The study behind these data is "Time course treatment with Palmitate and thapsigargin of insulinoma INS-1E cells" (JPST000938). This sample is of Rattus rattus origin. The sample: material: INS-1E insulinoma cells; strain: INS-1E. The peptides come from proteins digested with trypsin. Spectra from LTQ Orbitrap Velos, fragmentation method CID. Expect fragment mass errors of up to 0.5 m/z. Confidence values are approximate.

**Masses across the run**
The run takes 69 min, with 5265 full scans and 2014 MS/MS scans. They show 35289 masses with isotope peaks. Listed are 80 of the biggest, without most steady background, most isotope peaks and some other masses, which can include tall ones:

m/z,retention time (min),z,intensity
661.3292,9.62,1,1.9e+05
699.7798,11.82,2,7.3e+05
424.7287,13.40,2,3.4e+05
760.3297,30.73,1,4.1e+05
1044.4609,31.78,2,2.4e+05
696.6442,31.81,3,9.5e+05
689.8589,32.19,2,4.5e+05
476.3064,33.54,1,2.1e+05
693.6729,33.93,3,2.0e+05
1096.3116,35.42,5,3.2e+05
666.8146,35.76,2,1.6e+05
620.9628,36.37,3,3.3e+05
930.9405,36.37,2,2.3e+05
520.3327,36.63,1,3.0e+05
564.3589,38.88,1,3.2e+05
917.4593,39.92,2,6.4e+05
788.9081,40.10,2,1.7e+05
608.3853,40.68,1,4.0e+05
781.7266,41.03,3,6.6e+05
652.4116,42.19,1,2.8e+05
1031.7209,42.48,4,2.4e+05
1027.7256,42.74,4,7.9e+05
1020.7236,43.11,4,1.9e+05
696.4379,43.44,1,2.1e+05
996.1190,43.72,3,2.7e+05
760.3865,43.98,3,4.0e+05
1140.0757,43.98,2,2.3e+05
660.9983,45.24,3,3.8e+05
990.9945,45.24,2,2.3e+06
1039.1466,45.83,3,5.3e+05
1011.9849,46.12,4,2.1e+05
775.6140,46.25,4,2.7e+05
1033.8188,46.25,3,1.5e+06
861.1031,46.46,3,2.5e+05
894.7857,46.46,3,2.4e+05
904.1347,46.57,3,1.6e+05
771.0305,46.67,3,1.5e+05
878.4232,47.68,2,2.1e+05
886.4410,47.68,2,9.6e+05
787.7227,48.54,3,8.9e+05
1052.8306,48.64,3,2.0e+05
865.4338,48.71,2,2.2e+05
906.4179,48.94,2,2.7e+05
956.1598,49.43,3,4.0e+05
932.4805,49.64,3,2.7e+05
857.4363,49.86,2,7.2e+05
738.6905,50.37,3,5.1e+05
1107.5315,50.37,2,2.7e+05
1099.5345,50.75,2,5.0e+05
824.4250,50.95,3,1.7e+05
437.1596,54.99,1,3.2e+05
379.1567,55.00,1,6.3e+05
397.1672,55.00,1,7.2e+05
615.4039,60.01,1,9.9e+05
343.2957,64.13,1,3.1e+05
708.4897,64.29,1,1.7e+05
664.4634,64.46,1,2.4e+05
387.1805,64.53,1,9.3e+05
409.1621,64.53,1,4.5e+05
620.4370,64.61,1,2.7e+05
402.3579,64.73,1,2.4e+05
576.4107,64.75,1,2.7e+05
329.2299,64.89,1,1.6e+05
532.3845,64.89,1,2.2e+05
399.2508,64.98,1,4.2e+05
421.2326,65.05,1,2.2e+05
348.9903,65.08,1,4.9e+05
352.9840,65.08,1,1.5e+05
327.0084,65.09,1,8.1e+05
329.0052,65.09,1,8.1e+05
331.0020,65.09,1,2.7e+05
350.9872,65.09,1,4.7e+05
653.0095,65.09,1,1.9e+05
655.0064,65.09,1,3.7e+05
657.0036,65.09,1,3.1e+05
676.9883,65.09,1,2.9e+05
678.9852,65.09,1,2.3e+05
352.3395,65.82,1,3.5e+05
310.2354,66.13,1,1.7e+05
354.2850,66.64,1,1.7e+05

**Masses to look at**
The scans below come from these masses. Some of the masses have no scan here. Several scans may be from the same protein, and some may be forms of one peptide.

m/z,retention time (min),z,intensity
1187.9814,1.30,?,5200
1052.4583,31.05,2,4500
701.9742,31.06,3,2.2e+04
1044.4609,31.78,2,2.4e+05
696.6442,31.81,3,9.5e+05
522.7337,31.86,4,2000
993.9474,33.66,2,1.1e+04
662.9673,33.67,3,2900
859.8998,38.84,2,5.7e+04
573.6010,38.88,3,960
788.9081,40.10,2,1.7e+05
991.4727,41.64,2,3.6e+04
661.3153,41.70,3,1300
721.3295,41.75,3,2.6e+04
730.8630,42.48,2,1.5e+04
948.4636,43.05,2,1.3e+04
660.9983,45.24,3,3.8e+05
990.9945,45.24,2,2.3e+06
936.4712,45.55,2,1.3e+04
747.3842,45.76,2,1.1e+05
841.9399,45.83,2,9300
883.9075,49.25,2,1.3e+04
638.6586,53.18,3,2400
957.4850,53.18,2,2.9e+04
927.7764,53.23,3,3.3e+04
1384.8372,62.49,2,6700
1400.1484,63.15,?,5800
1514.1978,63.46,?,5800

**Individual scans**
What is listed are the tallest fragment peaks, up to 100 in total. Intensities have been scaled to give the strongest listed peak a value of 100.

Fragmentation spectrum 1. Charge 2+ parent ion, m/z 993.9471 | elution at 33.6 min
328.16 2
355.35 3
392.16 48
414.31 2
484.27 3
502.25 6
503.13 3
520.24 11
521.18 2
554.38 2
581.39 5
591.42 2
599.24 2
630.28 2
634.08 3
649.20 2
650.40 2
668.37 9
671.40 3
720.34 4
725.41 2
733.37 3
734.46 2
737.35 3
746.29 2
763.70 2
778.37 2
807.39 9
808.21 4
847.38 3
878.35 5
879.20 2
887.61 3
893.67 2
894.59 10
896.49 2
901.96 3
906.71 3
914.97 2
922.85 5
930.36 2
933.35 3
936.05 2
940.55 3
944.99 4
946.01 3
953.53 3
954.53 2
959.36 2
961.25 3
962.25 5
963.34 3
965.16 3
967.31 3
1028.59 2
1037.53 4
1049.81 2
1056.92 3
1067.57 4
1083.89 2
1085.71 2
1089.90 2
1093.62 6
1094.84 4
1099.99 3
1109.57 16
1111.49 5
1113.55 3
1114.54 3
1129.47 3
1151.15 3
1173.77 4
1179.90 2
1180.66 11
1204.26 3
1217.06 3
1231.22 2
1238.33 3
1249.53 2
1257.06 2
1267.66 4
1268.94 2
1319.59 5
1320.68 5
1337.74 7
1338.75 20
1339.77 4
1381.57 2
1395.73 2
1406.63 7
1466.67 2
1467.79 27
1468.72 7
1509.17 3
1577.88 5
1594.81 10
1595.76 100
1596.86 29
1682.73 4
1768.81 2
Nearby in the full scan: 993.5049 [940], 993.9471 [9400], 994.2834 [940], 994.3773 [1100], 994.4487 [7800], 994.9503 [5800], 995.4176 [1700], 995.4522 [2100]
Annotated peaks: 392.16 is y3; 502.25 is y4-18; 503.13 is y4-18 M+1; 520.24 is y4; 521.18 is y4 M+1; 581.39 is b2; 649.20 is y5; 650.40 is b3-18; 668.37 is b3; 720.34 is y6; 807.39 is y7; 808.21 is y7 M+1; 878.35 is y8; 879.20 is y8 M+1; 894.59 is b5; 953.53 is a6; 1093.62 is y10; 1109.57 is b7; 1180.66 is b8; 1267.66 is b9; 1319.59 is y12; 1320.68 is b10-18; 1338.75 is b10; 1339.77 is b10 M+1; 1406.63 is y13; 1467.79 is b11; 1468.72 is b11 M+1; 1577.88 is b12-18; 1595.76 is b12; 1596.86 is b12 M+1
Suggested sequence: [iTRAQ8plex]-FESPESQASAEQPEM[Oxidation]
Probability correct: 99%
Source protein: Vacuolar protein sorting-associated protein 26A (Vps26a, Q6AY86, Rattus norvegicus)

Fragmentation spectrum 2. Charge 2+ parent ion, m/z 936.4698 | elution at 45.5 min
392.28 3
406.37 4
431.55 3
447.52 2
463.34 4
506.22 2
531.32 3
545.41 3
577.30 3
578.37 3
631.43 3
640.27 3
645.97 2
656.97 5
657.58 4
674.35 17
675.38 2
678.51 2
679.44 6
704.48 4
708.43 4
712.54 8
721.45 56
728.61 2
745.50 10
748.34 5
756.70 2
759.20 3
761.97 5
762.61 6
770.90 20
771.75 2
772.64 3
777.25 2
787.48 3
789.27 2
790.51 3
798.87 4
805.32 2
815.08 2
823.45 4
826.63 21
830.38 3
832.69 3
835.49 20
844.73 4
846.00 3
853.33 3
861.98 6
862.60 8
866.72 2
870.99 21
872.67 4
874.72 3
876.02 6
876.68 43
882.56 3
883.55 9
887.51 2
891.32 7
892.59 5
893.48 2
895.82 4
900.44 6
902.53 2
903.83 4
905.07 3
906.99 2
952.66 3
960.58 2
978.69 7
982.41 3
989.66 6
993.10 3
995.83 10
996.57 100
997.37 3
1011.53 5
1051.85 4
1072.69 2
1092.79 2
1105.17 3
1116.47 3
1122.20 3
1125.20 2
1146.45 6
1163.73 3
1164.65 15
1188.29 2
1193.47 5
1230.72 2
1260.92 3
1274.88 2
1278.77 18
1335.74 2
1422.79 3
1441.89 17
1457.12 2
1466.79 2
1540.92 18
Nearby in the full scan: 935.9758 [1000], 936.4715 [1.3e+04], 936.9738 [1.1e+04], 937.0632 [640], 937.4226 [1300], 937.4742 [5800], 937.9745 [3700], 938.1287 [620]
Annotated peaks: 406.37 is b1; 463.34 is b2; 679.44 is b4; 708.43 is y6; 876.68 is y8; 883.55 is b6; 978.69 is b7-18; 989.66 is y9; 996.57 is b7; 1164.65 is b9; 1278.77 is b10; 1441.89 is b11; 1466.79 is y14; 1540.92 is b12
Suggested sequence: [iTRAQ8plex]-TGDTGM[Oxidation]LPANYVEAI
Probability correct: 99%
Source protein: LIM and SH3 domain protein 1 (Lasp1, Q99MZ8, Rattus norvegicus)

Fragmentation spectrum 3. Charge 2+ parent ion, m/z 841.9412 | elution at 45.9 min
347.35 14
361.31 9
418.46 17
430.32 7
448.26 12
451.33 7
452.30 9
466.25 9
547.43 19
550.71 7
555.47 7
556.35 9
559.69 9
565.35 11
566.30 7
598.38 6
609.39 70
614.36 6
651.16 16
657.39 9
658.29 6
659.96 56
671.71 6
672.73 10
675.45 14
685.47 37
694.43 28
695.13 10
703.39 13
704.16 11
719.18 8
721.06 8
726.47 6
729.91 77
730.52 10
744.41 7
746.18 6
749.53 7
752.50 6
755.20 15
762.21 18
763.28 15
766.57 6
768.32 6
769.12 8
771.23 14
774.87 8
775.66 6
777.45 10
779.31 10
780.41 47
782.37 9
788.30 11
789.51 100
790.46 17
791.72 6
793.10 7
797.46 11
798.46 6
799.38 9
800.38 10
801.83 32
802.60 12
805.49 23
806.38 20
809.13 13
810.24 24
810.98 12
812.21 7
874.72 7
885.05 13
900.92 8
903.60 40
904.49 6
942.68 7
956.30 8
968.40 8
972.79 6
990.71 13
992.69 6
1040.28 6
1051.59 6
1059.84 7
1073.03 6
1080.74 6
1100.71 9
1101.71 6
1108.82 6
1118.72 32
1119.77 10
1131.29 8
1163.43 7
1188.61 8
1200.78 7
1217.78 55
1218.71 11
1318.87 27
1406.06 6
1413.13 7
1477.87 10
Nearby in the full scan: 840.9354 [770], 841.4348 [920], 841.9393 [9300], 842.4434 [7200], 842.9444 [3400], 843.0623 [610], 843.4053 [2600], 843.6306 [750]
Annotated peaks: 418.46 is b1; 448.26 is y5-18; 466.25 is y5; 547.43 is b2; 565.35 is y6; 657.39 is b3-18; 675.45 is b3; 780.41 is y8; 903.60 is b5; 904.49 is b5 M+1; 990.71 is b6; 1100.71 is b7-18; 1118.72 is b7; 1119.77 is b7 M+1; 1200.78 is b8-17; 1217.78 is b8; 1218.71 is b8 M+1; 1318.87 is b9
Suggested sequence: [iTRAQ8plex]-LEQDISQVTSATS
Probability correct: 99%
Source protein: UPF0449 protein C19orf25 homolog (Q6AY72, Rattus norvegicus)

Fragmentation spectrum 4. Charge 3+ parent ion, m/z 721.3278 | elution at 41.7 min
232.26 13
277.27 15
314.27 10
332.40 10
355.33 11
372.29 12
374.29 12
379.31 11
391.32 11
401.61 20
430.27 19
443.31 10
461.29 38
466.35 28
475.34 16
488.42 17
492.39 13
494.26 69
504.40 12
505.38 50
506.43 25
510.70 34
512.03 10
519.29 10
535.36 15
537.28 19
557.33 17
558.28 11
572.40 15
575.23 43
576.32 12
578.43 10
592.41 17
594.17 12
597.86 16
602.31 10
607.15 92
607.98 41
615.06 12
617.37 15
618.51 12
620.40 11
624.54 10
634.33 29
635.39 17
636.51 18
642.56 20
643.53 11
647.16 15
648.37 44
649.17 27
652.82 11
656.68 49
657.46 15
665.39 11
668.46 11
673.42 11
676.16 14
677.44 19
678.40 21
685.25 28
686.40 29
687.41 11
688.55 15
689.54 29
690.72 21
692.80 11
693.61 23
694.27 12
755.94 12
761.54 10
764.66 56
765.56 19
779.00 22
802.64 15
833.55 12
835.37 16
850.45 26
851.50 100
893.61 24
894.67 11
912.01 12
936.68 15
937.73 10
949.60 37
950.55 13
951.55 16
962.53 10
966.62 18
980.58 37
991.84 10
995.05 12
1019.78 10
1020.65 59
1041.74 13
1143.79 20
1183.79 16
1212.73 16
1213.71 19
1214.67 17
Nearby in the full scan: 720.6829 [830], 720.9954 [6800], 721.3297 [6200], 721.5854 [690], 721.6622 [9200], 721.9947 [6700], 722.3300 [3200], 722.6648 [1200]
Annotated peaks: 372.29 is y3-18; 505.38 is b2; 519.29 is y4-18; 537.28 is y4; 607.15 is b8^2; 617.37 is y5-17; 634.33 is y5; 656.68 is b9^2; 665.39 is b3; 764.66 is b11^2 or b4; 850.45 is y7; 893.61 is b5; 894.67 is b5 M+1; 949.60 is y8; 950.55 is y8 M+1; 1212.73 is b8
Suggested sequence: [iTRAQ8plex]-TVC[Carbamidomethyl]VEM[Oxidation]GDVESPFENQ via the M+1 peak
Probability correct: 55%
Source protein: 4-trimethylaminobutyraldehyde dehydrogenase (Aldh9a1, A0A0G2JSI1, Rattus norvegicus), if the peptide is right

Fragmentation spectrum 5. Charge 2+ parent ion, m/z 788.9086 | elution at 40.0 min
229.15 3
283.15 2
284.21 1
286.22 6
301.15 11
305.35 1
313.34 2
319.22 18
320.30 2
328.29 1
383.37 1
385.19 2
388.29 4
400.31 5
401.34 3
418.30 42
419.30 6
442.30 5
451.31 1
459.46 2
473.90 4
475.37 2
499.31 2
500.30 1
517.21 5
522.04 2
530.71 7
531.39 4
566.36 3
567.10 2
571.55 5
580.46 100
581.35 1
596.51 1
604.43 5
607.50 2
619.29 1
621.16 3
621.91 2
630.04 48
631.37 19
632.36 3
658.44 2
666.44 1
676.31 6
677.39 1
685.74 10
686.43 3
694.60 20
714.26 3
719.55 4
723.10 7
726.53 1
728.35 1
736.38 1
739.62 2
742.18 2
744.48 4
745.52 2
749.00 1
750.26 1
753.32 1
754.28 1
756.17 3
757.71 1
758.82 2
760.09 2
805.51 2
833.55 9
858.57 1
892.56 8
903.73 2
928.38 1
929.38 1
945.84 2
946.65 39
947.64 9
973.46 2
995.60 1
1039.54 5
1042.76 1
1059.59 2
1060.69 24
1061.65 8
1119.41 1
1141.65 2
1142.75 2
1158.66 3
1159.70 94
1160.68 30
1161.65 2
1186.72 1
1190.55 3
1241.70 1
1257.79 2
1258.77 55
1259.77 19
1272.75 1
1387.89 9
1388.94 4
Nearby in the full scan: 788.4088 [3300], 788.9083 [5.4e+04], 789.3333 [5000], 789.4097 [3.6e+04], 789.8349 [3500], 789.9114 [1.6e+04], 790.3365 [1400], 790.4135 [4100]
Annotated peaks: 301.15 is y3-18; 319.22 is y3; 400.31 is y4-18; 418.30 is y4; 419.30 is y4 M+1; 499.31 is y5-18; 517.21 is y5; 604.43 is b3; 631.37 is y6; 632.36 is y6 M+1; 719.55 is b4; 744.48 is y7; 745.52 is y7 M+1; 833.55 is b5; 946.65 is b6; 947.64 is b6 M+1; 973.46 is y9; 1060.69 is b7; 1061.65 is b7 M+1; 1159.70 is y11 or b8; 1258.77 is b9; 1259.77 is b9 M+1; 1387.89 is b10; 1388.94 is b10 M+1
Suggested sequence: [iTRAQ8plex]-LGEDNINVVEGN
Probability correct: 99%
Source protein: Serine protease 1 (PRSS1, P00760, Bos taurus), a common contaminant

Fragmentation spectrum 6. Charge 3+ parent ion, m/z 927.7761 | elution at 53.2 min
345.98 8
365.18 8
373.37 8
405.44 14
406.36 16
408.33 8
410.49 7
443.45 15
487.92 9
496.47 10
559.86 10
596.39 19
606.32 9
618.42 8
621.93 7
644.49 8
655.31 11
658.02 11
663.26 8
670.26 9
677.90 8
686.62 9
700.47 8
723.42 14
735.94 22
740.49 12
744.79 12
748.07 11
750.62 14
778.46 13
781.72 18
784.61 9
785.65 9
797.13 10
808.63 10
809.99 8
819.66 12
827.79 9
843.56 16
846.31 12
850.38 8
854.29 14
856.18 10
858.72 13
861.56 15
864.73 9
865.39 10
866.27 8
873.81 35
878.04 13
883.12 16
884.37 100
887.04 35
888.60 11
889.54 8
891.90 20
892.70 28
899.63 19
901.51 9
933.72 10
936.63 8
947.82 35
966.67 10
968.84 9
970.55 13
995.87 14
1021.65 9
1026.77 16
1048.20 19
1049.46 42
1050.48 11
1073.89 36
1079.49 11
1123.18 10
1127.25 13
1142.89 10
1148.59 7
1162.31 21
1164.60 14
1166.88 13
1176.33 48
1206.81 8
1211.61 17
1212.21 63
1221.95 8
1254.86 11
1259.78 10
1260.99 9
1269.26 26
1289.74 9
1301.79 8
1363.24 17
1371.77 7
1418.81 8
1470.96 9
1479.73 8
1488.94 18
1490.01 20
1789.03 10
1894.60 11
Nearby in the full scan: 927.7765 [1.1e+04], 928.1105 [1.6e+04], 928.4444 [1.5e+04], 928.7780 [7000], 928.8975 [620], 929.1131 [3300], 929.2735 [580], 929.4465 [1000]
Annotated peaks: 735.94 is b10-18^2; 744.79 is b10^2; 873.81 is b12^2; 888.60 is y8; 889.54 is y8 M+1; 947.82 is b13^2; 995.87 is b14^2; 1164.60 is y10; 1176.33 is b17^2; 1211.61 is b18^2; 1269.26 is b19^2; 1371.77 is b9-18; 1488.94 is b10; 1490.01 is b10 M+1
Suggested sequence: [iTRAQ8plex]-DIETFYNTTVEEM[Oxidation]PM[Oxidation]NVADLI
Probability correct: 80%
Source protein: Eukaryotic initiation factor 4A-II (Eif4a2, Q5RKI1, Rattus norvegicus), if the peptide is right

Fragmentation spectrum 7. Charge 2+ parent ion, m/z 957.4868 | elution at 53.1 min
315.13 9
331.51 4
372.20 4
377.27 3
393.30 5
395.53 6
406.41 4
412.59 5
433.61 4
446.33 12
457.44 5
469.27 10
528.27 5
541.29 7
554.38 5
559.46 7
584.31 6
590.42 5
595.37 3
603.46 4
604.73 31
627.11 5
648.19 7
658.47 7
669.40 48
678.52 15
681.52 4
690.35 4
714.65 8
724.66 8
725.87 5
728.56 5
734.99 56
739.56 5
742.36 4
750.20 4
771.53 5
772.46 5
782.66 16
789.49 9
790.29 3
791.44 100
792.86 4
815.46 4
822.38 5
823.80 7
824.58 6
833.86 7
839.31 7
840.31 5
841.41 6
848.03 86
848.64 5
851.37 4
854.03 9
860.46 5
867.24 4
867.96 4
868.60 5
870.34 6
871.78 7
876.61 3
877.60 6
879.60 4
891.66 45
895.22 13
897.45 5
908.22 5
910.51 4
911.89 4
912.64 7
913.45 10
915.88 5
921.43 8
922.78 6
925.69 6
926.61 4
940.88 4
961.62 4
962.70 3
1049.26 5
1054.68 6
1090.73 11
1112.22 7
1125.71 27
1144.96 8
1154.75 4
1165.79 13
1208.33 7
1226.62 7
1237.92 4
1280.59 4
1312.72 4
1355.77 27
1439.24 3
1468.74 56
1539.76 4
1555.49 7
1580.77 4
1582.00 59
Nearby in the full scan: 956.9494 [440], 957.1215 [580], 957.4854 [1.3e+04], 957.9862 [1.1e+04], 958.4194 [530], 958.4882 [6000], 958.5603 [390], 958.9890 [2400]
Annotated peaks: 315.13 is y3-18; 446.33 is y4; 559.46 is y5; 771.53 is y7-18; 789.49 is y7; 860.46 is y8; 925.69 is a5; 961.62 is y9; 1054.68 is b6; 1090.73 is y10; 1125.71 is b7; 1226.62 is b8; 1355.77 is b9; 1468.74 is b10; 1582.00 is b11
Suggested sequence: [iTRAQ8plex]-SW[Dioxidation]DVETATELLLSN
Probability correct: 85%
Source protein: Ubiquitin-conjugating enzyme E2 K (Ube2k, A0A8I6A356, Rattus norvegicus)

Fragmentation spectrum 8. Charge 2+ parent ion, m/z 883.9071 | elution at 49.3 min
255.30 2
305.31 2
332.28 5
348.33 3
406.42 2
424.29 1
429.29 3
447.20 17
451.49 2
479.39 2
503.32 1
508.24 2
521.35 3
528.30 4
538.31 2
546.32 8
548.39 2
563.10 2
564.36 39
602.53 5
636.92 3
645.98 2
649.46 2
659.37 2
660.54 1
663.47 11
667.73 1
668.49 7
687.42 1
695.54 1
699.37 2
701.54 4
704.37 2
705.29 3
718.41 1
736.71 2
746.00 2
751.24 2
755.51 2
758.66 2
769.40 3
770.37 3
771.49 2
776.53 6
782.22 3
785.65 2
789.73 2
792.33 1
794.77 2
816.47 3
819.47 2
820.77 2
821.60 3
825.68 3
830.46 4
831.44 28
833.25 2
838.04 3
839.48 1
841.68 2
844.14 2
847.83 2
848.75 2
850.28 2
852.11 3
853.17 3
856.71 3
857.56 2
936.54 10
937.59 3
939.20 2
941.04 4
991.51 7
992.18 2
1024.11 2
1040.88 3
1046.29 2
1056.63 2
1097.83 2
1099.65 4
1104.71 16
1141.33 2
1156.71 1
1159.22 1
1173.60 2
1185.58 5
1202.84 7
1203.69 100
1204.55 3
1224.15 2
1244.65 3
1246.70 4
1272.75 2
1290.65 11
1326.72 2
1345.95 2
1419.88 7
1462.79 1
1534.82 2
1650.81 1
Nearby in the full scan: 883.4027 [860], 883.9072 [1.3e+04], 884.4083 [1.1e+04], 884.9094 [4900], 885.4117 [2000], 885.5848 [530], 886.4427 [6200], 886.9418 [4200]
Annotated peaks: 348.33 is y3; 521.35 is b2; 546.32 is y5-18; 564.36 is y5; 663.47 is y6; 668.49 is b3; 776.53 is y7; 831.44 is b4; 936.54 is y8; 937.59 is y8 M+1; 991.51 is b5; 1099.65 is y9; 1104.71 is b6; 1203.69 is b7; 1204.55 is b7 M+1; 1246.70 is y10; 1272.75 is b8-18; 1290.65 is b8; 1419.88 is b9; 1534.82 is b10
Suggested sequence: [iTRAQ8plex]-TDFYC[Carbamidomethyl]LVSEDDV
Probability correct: 99%
Source protein: Single Ig IL-1-related receptor (Sigirr, Q4V892, Rattus norvegicus)

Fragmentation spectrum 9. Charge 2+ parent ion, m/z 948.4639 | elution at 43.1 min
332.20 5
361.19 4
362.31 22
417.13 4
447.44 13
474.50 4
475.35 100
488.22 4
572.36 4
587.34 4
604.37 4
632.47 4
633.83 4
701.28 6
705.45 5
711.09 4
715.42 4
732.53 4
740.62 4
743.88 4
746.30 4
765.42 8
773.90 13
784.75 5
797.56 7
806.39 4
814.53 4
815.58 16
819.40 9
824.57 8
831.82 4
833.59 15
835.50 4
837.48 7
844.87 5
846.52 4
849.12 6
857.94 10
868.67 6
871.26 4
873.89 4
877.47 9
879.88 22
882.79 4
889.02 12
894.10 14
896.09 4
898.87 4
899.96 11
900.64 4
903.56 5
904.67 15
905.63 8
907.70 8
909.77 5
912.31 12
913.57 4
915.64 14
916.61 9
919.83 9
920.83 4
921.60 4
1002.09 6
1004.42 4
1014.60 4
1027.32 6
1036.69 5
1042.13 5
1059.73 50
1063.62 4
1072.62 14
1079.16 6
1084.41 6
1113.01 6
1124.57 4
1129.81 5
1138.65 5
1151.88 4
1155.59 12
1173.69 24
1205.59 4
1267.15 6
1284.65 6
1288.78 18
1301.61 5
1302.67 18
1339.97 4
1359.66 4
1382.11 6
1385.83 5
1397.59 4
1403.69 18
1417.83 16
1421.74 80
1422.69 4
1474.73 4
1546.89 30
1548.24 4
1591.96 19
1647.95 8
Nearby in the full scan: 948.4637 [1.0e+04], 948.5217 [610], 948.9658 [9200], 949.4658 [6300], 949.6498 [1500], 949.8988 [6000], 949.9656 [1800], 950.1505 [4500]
Annotated peaks: 332.20 is y3-18; 362.31 is b1; 447.44 is a2; 475.35 is b2; 572.36 is b3; 705.45 is y6-18; 815.58 is b5-18; 819.40 is y7-18; 833.59 is b5; 837.48 is y7; 1059.73 is b7; 1063.62 is y9; 1173.69 is b8; 1288.78 is b9; 1403.69 is y12-18; 1417.83 is b10; 1421.74 is y12; 1422.69 is y12 M+1; 1546.89 is b11; 1647.95 is b12
Suggested sequence: [iTRAQ8plex]-GIPNM[Oxidation]LLNDEETET
Probability correct: 99%
Source protein: Multifunctional methyltransferase subunit TRM112-like protein (Trmt112, B2RYS9, Rattus norvegicus)

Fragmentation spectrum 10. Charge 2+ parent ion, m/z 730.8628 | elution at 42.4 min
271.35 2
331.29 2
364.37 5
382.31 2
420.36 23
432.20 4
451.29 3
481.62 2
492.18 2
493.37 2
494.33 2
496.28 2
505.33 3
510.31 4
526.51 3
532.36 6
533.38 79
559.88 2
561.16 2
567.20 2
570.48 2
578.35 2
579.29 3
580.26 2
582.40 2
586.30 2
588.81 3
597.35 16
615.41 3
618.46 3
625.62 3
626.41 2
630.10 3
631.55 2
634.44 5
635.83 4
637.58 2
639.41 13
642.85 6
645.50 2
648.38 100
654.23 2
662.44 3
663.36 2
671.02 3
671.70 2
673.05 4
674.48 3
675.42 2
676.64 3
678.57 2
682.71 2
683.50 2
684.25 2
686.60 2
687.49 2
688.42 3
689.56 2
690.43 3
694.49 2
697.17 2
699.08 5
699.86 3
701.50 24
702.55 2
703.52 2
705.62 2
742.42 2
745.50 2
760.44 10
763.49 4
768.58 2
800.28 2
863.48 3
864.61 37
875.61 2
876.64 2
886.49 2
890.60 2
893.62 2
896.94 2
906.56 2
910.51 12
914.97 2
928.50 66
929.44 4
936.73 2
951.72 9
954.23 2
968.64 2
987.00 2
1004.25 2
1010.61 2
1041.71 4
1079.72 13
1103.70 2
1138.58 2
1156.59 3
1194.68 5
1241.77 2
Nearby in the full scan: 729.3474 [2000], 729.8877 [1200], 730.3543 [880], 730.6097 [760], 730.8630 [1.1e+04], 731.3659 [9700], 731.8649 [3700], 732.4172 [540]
Annotated peaks: 420.36 is b1; 510.31 is y4; 533.38 is b2; 579.29 is y5-18; 597.35 is y5; 701.50 is b4; 702.55 is b4 M+1; 742.42 is y6-18; 760.44 is y6; 864.61 is b5; 910.51 is y8-18; 928.50 is y8; 929.44 is y8 M+1; 951.72 is b6; 1041.71 is y9; 1079.72 is b7; 1194.68 is b8
Suggested sequence: [iTRAQ8plex]-DIPAYSQDTF
Probability correct: 99%
Source protein: Dolichyl-diphosphooligosaccharide--protein glycosyltransferase subunit 1 (Rpn1, P07153, Rattus norvegicus)

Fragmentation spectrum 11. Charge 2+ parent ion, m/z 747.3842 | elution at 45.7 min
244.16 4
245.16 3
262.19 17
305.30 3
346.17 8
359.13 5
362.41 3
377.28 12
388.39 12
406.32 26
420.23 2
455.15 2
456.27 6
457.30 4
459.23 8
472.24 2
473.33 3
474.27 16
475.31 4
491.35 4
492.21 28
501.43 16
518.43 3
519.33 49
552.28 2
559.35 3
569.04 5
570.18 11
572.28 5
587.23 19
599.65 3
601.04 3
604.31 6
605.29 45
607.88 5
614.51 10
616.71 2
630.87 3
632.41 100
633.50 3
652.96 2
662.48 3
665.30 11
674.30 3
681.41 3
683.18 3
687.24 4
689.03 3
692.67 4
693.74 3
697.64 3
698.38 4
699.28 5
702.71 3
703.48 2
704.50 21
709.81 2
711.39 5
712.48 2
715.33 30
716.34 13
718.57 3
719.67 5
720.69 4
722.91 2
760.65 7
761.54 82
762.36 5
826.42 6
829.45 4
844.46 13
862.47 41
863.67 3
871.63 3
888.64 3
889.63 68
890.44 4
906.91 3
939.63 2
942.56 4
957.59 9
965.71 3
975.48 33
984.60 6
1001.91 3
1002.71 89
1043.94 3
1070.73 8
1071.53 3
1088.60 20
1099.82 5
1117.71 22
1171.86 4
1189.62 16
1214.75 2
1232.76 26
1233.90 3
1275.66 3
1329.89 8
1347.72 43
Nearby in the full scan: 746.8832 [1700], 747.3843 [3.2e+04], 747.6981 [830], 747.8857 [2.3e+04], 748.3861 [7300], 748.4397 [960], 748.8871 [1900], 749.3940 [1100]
Annotated peaks: 244.16 is y2-18; 262.19 is y2; 377.28 is y3; 406.32 is b1; 474.27 is y4-18; 475.31 is y4-18 M+1; 491.35 is a2; 492.21 is y4; 501.43 is b2-18; 519.33 is b2; 587.23 is y5-18; 605.29 is y5; 614.51 is b3-18; 632.41 is b3; 633.50 is b3 M+1; 761.54 is b4; 762.36 is b4 M+1; 844.46 is y7-18; 862.47 is y7; 863.67 is y7 M+1; 871.63 is b5-18; 889.63 is b5; 890.44 is b5 M+1; 975.48 is y8; 984.60 is b6-18; 1002.71 is b6; 1088.60 is y9; 1117.71 is b7; 1214.75 is b8-18; 1232.76 is b8; 1233.90 is b8 M+1; 1329.89 is b9-18; 1347.72 is b9
Suggested sequence: [iTRAQ8plex]-TLLEQLDDDQ
Probability correct: 99%
Source protein: Pre-mRNA processing factor 40 homolog A (Prpf40a, A0A8I5ZVY5, Rattus norvegicus)

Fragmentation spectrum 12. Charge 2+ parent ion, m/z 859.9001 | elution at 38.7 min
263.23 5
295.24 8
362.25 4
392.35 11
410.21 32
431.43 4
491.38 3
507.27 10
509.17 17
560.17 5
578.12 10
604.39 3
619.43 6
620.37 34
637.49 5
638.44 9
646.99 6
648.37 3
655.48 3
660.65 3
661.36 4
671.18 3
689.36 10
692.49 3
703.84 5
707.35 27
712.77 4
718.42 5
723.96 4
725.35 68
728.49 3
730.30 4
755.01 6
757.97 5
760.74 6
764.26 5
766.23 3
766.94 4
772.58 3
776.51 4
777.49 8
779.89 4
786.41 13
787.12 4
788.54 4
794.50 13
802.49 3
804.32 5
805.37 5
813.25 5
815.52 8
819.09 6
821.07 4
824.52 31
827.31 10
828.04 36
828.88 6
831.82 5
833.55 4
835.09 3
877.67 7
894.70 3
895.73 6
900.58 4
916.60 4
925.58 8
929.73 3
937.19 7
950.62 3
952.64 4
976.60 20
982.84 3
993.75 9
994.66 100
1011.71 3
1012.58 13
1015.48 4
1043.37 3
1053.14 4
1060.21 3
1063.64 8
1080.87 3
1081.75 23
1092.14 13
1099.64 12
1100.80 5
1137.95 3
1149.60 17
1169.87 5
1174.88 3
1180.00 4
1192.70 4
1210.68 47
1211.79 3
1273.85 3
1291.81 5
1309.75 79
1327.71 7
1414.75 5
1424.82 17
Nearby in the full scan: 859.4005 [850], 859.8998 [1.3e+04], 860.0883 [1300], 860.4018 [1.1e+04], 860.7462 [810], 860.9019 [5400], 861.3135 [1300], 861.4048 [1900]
Annotated peaks: 295.24 is y2; 392.35 is b1; 410.21 is y3; 507.27 is b2; 509.17 is y4; 620.37 is b3; 638.44 is y5; 689.36 is b4-18; 707.35 is b4 or y6-18; 725.35 is y6; 776.51 is b5-18; 777.49 is b5-17; 794.50 is b5; 824.52 is y7; 877.67 is b6-18; 895.73 is b6; 925.58 is y8; 976.60 is b7-18; 994.66 is b7; 1012.58 is y9; 1063.64 is b8-18; 1081.75 is b8; 1099.64 is y10; 1100.80 is y10 M+1; 1192.70 is b9-18; 1210.68 is b9; 1211.79 is b9 M+1; 1291.81 is b10-18; 1309.75 is b10; 1327.71 is y12; 1424.82 is b11
Suggested sequence: [iTRAQ8plex]-SDISSTVSEVDM[Oxidation]E
Probability correct: 99%
Source protein: Pre-rRNA-processing protein TSR1 homolog (Tsr1, D3ZEM8, Rattus norvegicus)

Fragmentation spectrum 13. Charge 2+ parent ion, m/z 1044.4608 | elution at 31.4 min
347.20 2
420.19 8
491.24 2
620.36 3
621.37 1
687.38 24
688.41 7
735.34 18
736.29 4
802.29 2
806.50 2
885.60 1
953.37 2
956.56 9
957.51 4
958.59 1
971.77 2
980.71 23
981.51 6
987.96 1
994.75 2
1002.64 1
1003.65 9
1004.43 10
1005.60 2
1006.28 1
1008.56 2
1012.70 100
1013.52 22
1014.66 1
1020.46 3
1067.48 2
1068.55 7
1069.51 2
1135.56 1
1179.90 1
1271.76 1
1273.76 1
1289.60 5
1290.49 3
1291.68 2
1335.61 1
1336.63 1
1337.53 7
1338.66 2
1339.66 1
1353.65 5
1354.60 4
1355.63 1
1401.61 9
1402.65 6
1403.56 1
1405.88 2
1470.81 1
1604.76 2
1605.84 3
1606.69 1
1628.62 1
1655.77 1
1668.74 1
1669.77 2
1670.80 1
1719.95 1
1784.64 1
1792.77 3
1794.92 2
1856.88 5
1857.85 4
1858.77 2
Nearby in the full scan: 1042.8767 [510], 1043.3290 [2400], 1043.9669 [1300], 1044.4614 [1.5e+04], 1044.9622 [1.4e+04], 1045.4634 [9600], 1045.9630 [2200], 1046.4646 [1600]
Annotated peaks: 347.20 is y3; 420.19 is b1; 620.36 is b3; 621.37 is b3 M+1; 687.38 is y7; 688.41 is y7 M+1; 735.34 is b4; 736.29 is b4 M+1; 806.50 is b5; 1020.46 is y10; 1068.55 is b7; 1069.51 is b7 M+1; 1353.65 is y13; 1354.60 is y13 M+1; 1401.61 is b10; 1402.65 is b10 M+1; 1856.88 is b15; 1857.85 is b15 M+1
Suggested sequence: [iTRAQ8plex]-DAEDAM[Oxidation]DAM[Oxidation]DGAVLDGR
Probability correct: 99%
Source protein: Serine/arginine-rich splicing factor 2 (Srsf2, Q6PDU1, Rattus norvegicus)

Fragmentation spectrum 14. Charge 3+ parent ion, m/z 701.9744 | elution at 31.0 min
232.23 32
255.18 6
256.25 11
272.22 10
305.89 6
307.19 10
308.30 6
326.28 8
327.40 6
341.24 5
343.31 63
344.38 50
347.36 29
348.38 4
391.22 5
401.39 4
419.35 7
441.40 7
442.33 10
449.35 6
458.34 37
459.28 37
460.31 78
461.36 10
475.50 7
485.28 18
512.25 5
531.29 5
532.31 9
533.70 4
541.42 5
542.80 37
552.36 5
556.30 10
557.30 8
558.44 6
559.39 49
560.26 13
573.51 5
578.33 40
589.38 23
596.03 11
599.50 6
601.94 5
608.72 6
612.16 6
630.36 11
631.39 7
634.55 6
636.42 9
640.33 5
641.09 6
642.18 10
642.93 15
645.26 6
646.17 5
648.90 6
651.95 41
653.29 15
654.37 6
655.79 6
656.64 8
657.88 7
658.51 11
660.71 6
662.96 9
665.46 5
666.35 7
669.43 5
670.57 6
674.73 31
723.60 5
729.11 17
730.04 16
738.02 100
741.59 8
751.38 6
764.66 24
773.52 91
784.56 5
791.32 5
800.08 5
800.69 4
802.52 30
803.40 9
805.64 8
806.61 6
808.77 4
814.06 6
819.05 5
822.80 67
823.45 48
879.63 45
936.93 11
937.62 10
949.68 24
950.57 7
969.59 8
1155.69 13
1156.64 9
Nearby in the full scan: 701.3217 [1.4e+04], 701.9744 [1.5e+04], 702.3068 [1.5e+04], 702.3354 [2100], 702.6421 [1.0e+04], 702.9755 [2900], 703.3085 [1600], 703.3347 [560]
Annotated peaks: 232.23 is y2; 347.36 is y3; 442.33 is y4-18; 460.31 is y4; 461.36 is y4 M+1; 475.50 is y9^2; 485.28 is b6^2; 541.42 is y5-18; 559.39 is y5; 560.26 is y5 M+1; 578.33 is b8^2; 630.36 is y6; 642.93 is b9-18^2; 651.95 is b9^2; 669.43 is y7-18; 729.11 is b11-18^2; 738.02 is b11^2; 764.66 is b12-18^2; 773.52 is b12^2; 802.52 is y8; 803.40 is y8 M+1; 822.80 is b13^2; 879.63 is b14^2; 936.93 is b15^2; 969.59 is b6; 1155.69 is b8; 1156.64 is b8 M+1
Suggested sequence: [iTRAQ8plex]-DAEDAM[Dioxidation]DAM[Oxidation]DGAVLDGR
Probability correct: 85%
Source protein: Serine/arginine-rich splicing factor 2 (Srsf2, Q6PDU1, Rattus norvegicus)

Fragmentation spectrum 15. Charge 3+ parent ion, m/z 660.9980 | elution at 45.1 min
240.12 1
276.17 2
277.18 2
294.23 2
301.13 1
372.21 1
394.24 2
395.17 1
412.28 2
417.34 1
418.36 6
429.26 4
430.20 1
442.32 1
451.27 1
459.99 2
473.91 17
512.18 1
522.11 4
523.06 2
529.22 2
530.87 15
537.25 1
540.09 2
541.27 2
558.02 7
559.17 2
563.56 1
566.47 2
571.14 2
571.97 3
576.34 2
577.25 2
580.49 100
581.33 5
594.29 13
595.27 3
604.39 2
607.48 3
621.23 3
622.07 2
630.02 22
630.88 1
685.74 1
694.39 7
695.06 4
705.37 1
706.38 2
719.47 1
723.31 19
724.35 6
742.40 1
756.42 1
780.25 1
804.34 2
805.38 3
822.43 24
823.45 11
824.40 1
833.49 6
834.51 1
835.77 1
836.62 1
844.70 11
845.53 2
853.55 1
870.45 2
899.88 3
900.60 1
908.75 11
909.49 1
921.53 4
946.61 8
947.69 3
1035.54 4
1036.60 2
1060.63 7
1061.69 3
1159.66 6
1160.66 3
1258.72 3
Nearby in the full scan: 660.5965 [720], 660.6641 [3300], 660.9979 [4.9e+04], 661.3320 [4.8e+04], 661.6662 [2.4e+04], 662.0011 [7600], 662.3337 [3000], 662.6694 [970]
Compared with scan 5, this peptide measures about 404.17 Da heavier. Recurring here: scan 5's b3, b5, b6, b7 and b9. Shifted by that mass: scan 5's y3 to 723.31 (y6 here), y4 to 822.43 (y7 here), y5 to 921.53 (y8 here), y6 to 1035.54 (y9 here).
Annotated peaks: 294.23 is y2; 418.36 is b1; 473.91 is b6^2; 530.87 is b7^2; 580.49 is b8^2; 594.29 is y5; 595.27 is y5 M+1; 604.39 is b3; 630.02 is b9^2; 694.39 is b10^2; 706.38 is y6-17; 723.31 is y6; 724.35 is y6 M+1; 822.43 is y7; 823.45 is y7 M+1; 833.49 is b5; 834.51 is b5 M+1; 844.70 is b13^2; 908.75 is b14^2; 921.53 is y8; 946.61 is b6; 947.69 is b6 M+1; 1035.54 is y9; 1036.60 is y9 M+1; 1060.63 is b7; 1061.69 is b7 M+1; 1159.66 is b8; 1160.66 is b8 M+1; 1258.72 is b9
Suggested sequence: [iTRAQ8plex]-LGEDNINVVEGNEQF
Probability correct: 99%
Source protein: Serine protease 1 (PRSS1, P00760, Bos taurus), a common contaminant

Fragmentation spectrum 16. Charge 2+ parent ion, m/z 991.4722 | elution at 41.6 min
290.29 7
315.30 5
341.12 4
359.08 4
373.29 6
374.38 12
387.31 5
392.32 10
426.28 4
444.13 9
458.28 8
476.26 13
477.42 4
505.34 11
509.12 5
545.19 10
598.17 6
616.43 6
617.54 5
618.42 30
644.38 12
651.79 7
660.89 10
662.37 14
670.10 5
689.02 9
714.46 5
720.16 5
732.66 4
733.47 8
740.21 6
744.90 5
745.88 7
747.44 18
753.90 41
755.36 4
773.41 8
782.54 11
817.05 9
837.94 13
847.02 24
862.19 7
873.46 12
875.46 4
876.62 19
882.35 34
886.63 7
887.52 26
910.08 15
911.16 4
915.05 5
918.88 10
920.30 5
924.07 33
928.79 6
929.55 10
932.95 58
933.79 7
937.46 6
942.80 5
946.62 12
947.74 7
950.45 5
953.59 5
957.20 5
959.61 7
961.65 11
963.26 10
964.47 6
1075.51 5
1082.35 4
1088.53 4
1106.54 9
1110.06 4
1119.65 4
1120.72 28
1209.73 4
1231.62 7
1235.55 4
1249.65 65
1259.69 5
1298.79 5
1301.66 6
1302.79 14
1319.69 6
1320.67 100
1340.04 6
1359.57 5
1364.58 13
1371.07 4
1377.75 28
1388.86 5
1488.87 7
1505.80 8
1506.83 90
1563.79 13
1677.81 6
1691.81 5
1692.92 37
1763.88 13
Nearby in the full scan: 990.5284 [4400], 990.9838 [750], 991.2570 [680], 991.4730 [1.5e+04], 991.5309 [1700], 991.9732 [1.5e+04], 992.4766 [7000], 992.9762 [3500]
Annotated peaks: 290.29 is y3; 392.32 is b1; 458.28 is y5-18; 476.26 is y5; 505.34 is b2; 618.42 is b3; 644.38 is y7-18; 662.37 is y7; 733.47 is y8; 747.44 is b4; 876.62 is b5; 1088.53 is y11-18; 1106.54 is y11; 1120.72 is b7; 1231.62 is b8-18; 1235.55 is y12; 1249.65 is b8; 1302.79 is b9-18; 1320.67 is b9; 1364.58 is y13; 1377.75 is b10; 1488.87 is b11-18; 1506.83 is b11; 1563.79 is b12; 1692.92 is b13; 1763.88 is b14
Suggested sequence: [iTRAQ8plex]-SLLEEDEEAGEGEATV
Probability correct: 99%
Source protein: BRISC and BRCA1-A complex member 1 (Babam1, Q5XIJ6, Rattus norvegicus)

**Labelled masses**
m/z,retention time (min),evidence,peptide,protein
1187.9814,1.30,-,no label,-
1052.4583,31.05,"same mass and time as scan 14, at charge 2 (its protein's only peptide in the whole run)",[iTRAQ8plex]-DAEDAM[Dioxidation]DAM[Oxidation]DGAVLDGR,Srsf2 (rests on one peptide)
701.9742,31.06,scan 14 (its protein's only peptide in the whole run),[iTRAQ8plex]-DAEDAM[Dioxidation]DAM[Oxidation]DGAVLDGR,Srsf2 (rests on one peptide)
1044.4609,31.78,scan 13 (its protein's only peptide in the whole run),[iTRAQ8plex]-DAEDAM[Oxidation]DAM[Oxidation]DGAVLDGR,Srsf2 (rests on one peptide)
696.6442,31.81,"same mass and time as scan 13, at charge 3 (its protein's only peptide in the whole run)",[iTRAQ8plex]-DAEDAM[Oxidation]DAM[Oxidation]DGAVLDGR,Srsf2 (rests on one peptide)
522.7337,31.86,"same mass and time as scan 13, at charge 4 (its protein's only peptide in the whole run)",[iTRAQ8plex]-DAEDAM[Oxidation]DAM[Oxidation]DGAVLDGR,Srsf2 (rests on one peptide)
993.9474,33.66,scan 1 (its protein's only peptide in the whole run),[iTRAQ8plex]-FESPESQASAEQPEM[Oxidation],Vps26a (rests on one peptide)
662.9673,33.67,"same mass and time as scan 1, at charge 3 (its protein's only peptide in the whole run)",[iTRAQ8plex]-FESPESQASAEQPEM[Oxidation],Vps26a (rests on one peptide)
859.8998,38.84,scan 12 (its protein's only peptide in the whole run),[iTRAQ8plex]-SDISSTVSEVDM[Oxidation]E,Tsr1 (rests on one peptide)
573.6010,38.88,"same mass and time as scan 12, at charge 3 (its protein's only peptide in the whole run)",[iTRAQ8plex]-SDISSTVSEVDM[Oxidation]E,Tsr1 (rests on one peptide)
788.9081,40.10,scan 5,[iTRAQ8plex]-LGEDNINVVEGN,"PRSS1 of Bos taurus, a contaminant"
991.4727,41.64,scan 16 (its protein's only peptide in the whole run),[iTRAQ8plex]-SLLEEDEEAGEGEATV,Babam1 (rests on one peptide)
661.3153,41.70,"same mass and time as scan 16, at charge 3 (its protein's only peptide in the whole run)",[iTRAQ8plex]-SLLEEDEEAGEGEATV,Babam1 (rests on one peptide)
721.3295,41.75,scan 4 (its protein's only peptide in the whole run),[iTRAQ8plex]-TVC[Carbamidomethyl]VEM[Oxidation]GDVESPFENQ via the M+1 peak (uncertain),"Aldh9a1, if the peptide is right (rests on one peptide)"
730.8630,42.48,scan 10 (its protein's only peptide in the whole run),[iTRAQ8plex]-DIPAYSQDTF,Rpn1 (rests on one peptide)
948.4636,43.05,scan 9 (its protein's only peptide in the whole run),[iTRAQ8plex]-GIPNM[Oxidation]LLNDEETET,Trmt112 (rests on one peptide)
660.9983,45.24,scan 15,[iTRAQ8plex]-LGEDNINVVEGNEQF,"PRSS1 of Bos taurus, a contaminant"
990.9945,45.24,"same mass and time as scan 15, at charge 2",[iTRAQ8plex]-LGEDNINVVEGNEQF,"PRSS1 of Bos taurus, a contaminant"
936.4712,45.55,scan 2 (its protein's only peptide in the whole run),[iTRAQ8plex]-TGDTGM[Oxidation]LPANYVEAI,Lasp1 (rests on one peptide)
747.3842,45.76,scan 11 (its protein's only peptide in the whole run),[iTRAQ8plex]-TLLEQLDDDQ,Prpf40a (rests on one peptide)
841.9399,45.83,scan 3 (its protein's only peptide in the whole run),[iTRAQ8plex]-LEQDISQVTSATS,UPF0449 protein C19orf25 homolog (Q6AY72) (rests on one peptide)
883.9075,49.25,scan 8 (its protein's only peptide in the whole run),[iTRAQ8plex]-TDFYC[Carbamidomethyl]LVSEDDV,Sigirr (rests on one peptide)
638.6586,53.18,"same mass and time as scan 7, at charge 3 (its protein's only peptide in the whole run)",[iTRAQ8plex]-SW[Dioxidation]DVETATELLLSN,Ube2k (rests on one peptide)
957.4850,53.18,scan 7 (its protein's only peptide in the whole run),[iTRAQ8plex]-SW[Dioxidation]DVETATELLLSN,Ube2k (rests on one peptide)
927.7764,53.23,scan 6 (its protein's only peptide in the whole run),[iTRAQ8plex]-DIETFYNTTVEEM[Oxidation]PM[Oxidation]NVADLI (uncertain),"Eif4a2, if the peptide is right (rests on one peptide)"
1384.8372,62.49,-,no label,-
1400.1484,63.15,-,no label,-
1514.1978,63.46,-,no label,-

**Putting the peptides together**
- Scans 5 and 15: 2 peptides of Serine protease 1 (PRSS1, P00760, Bos taurus), a common contaminant. These scans cover residues 73-87 of its 246 residues.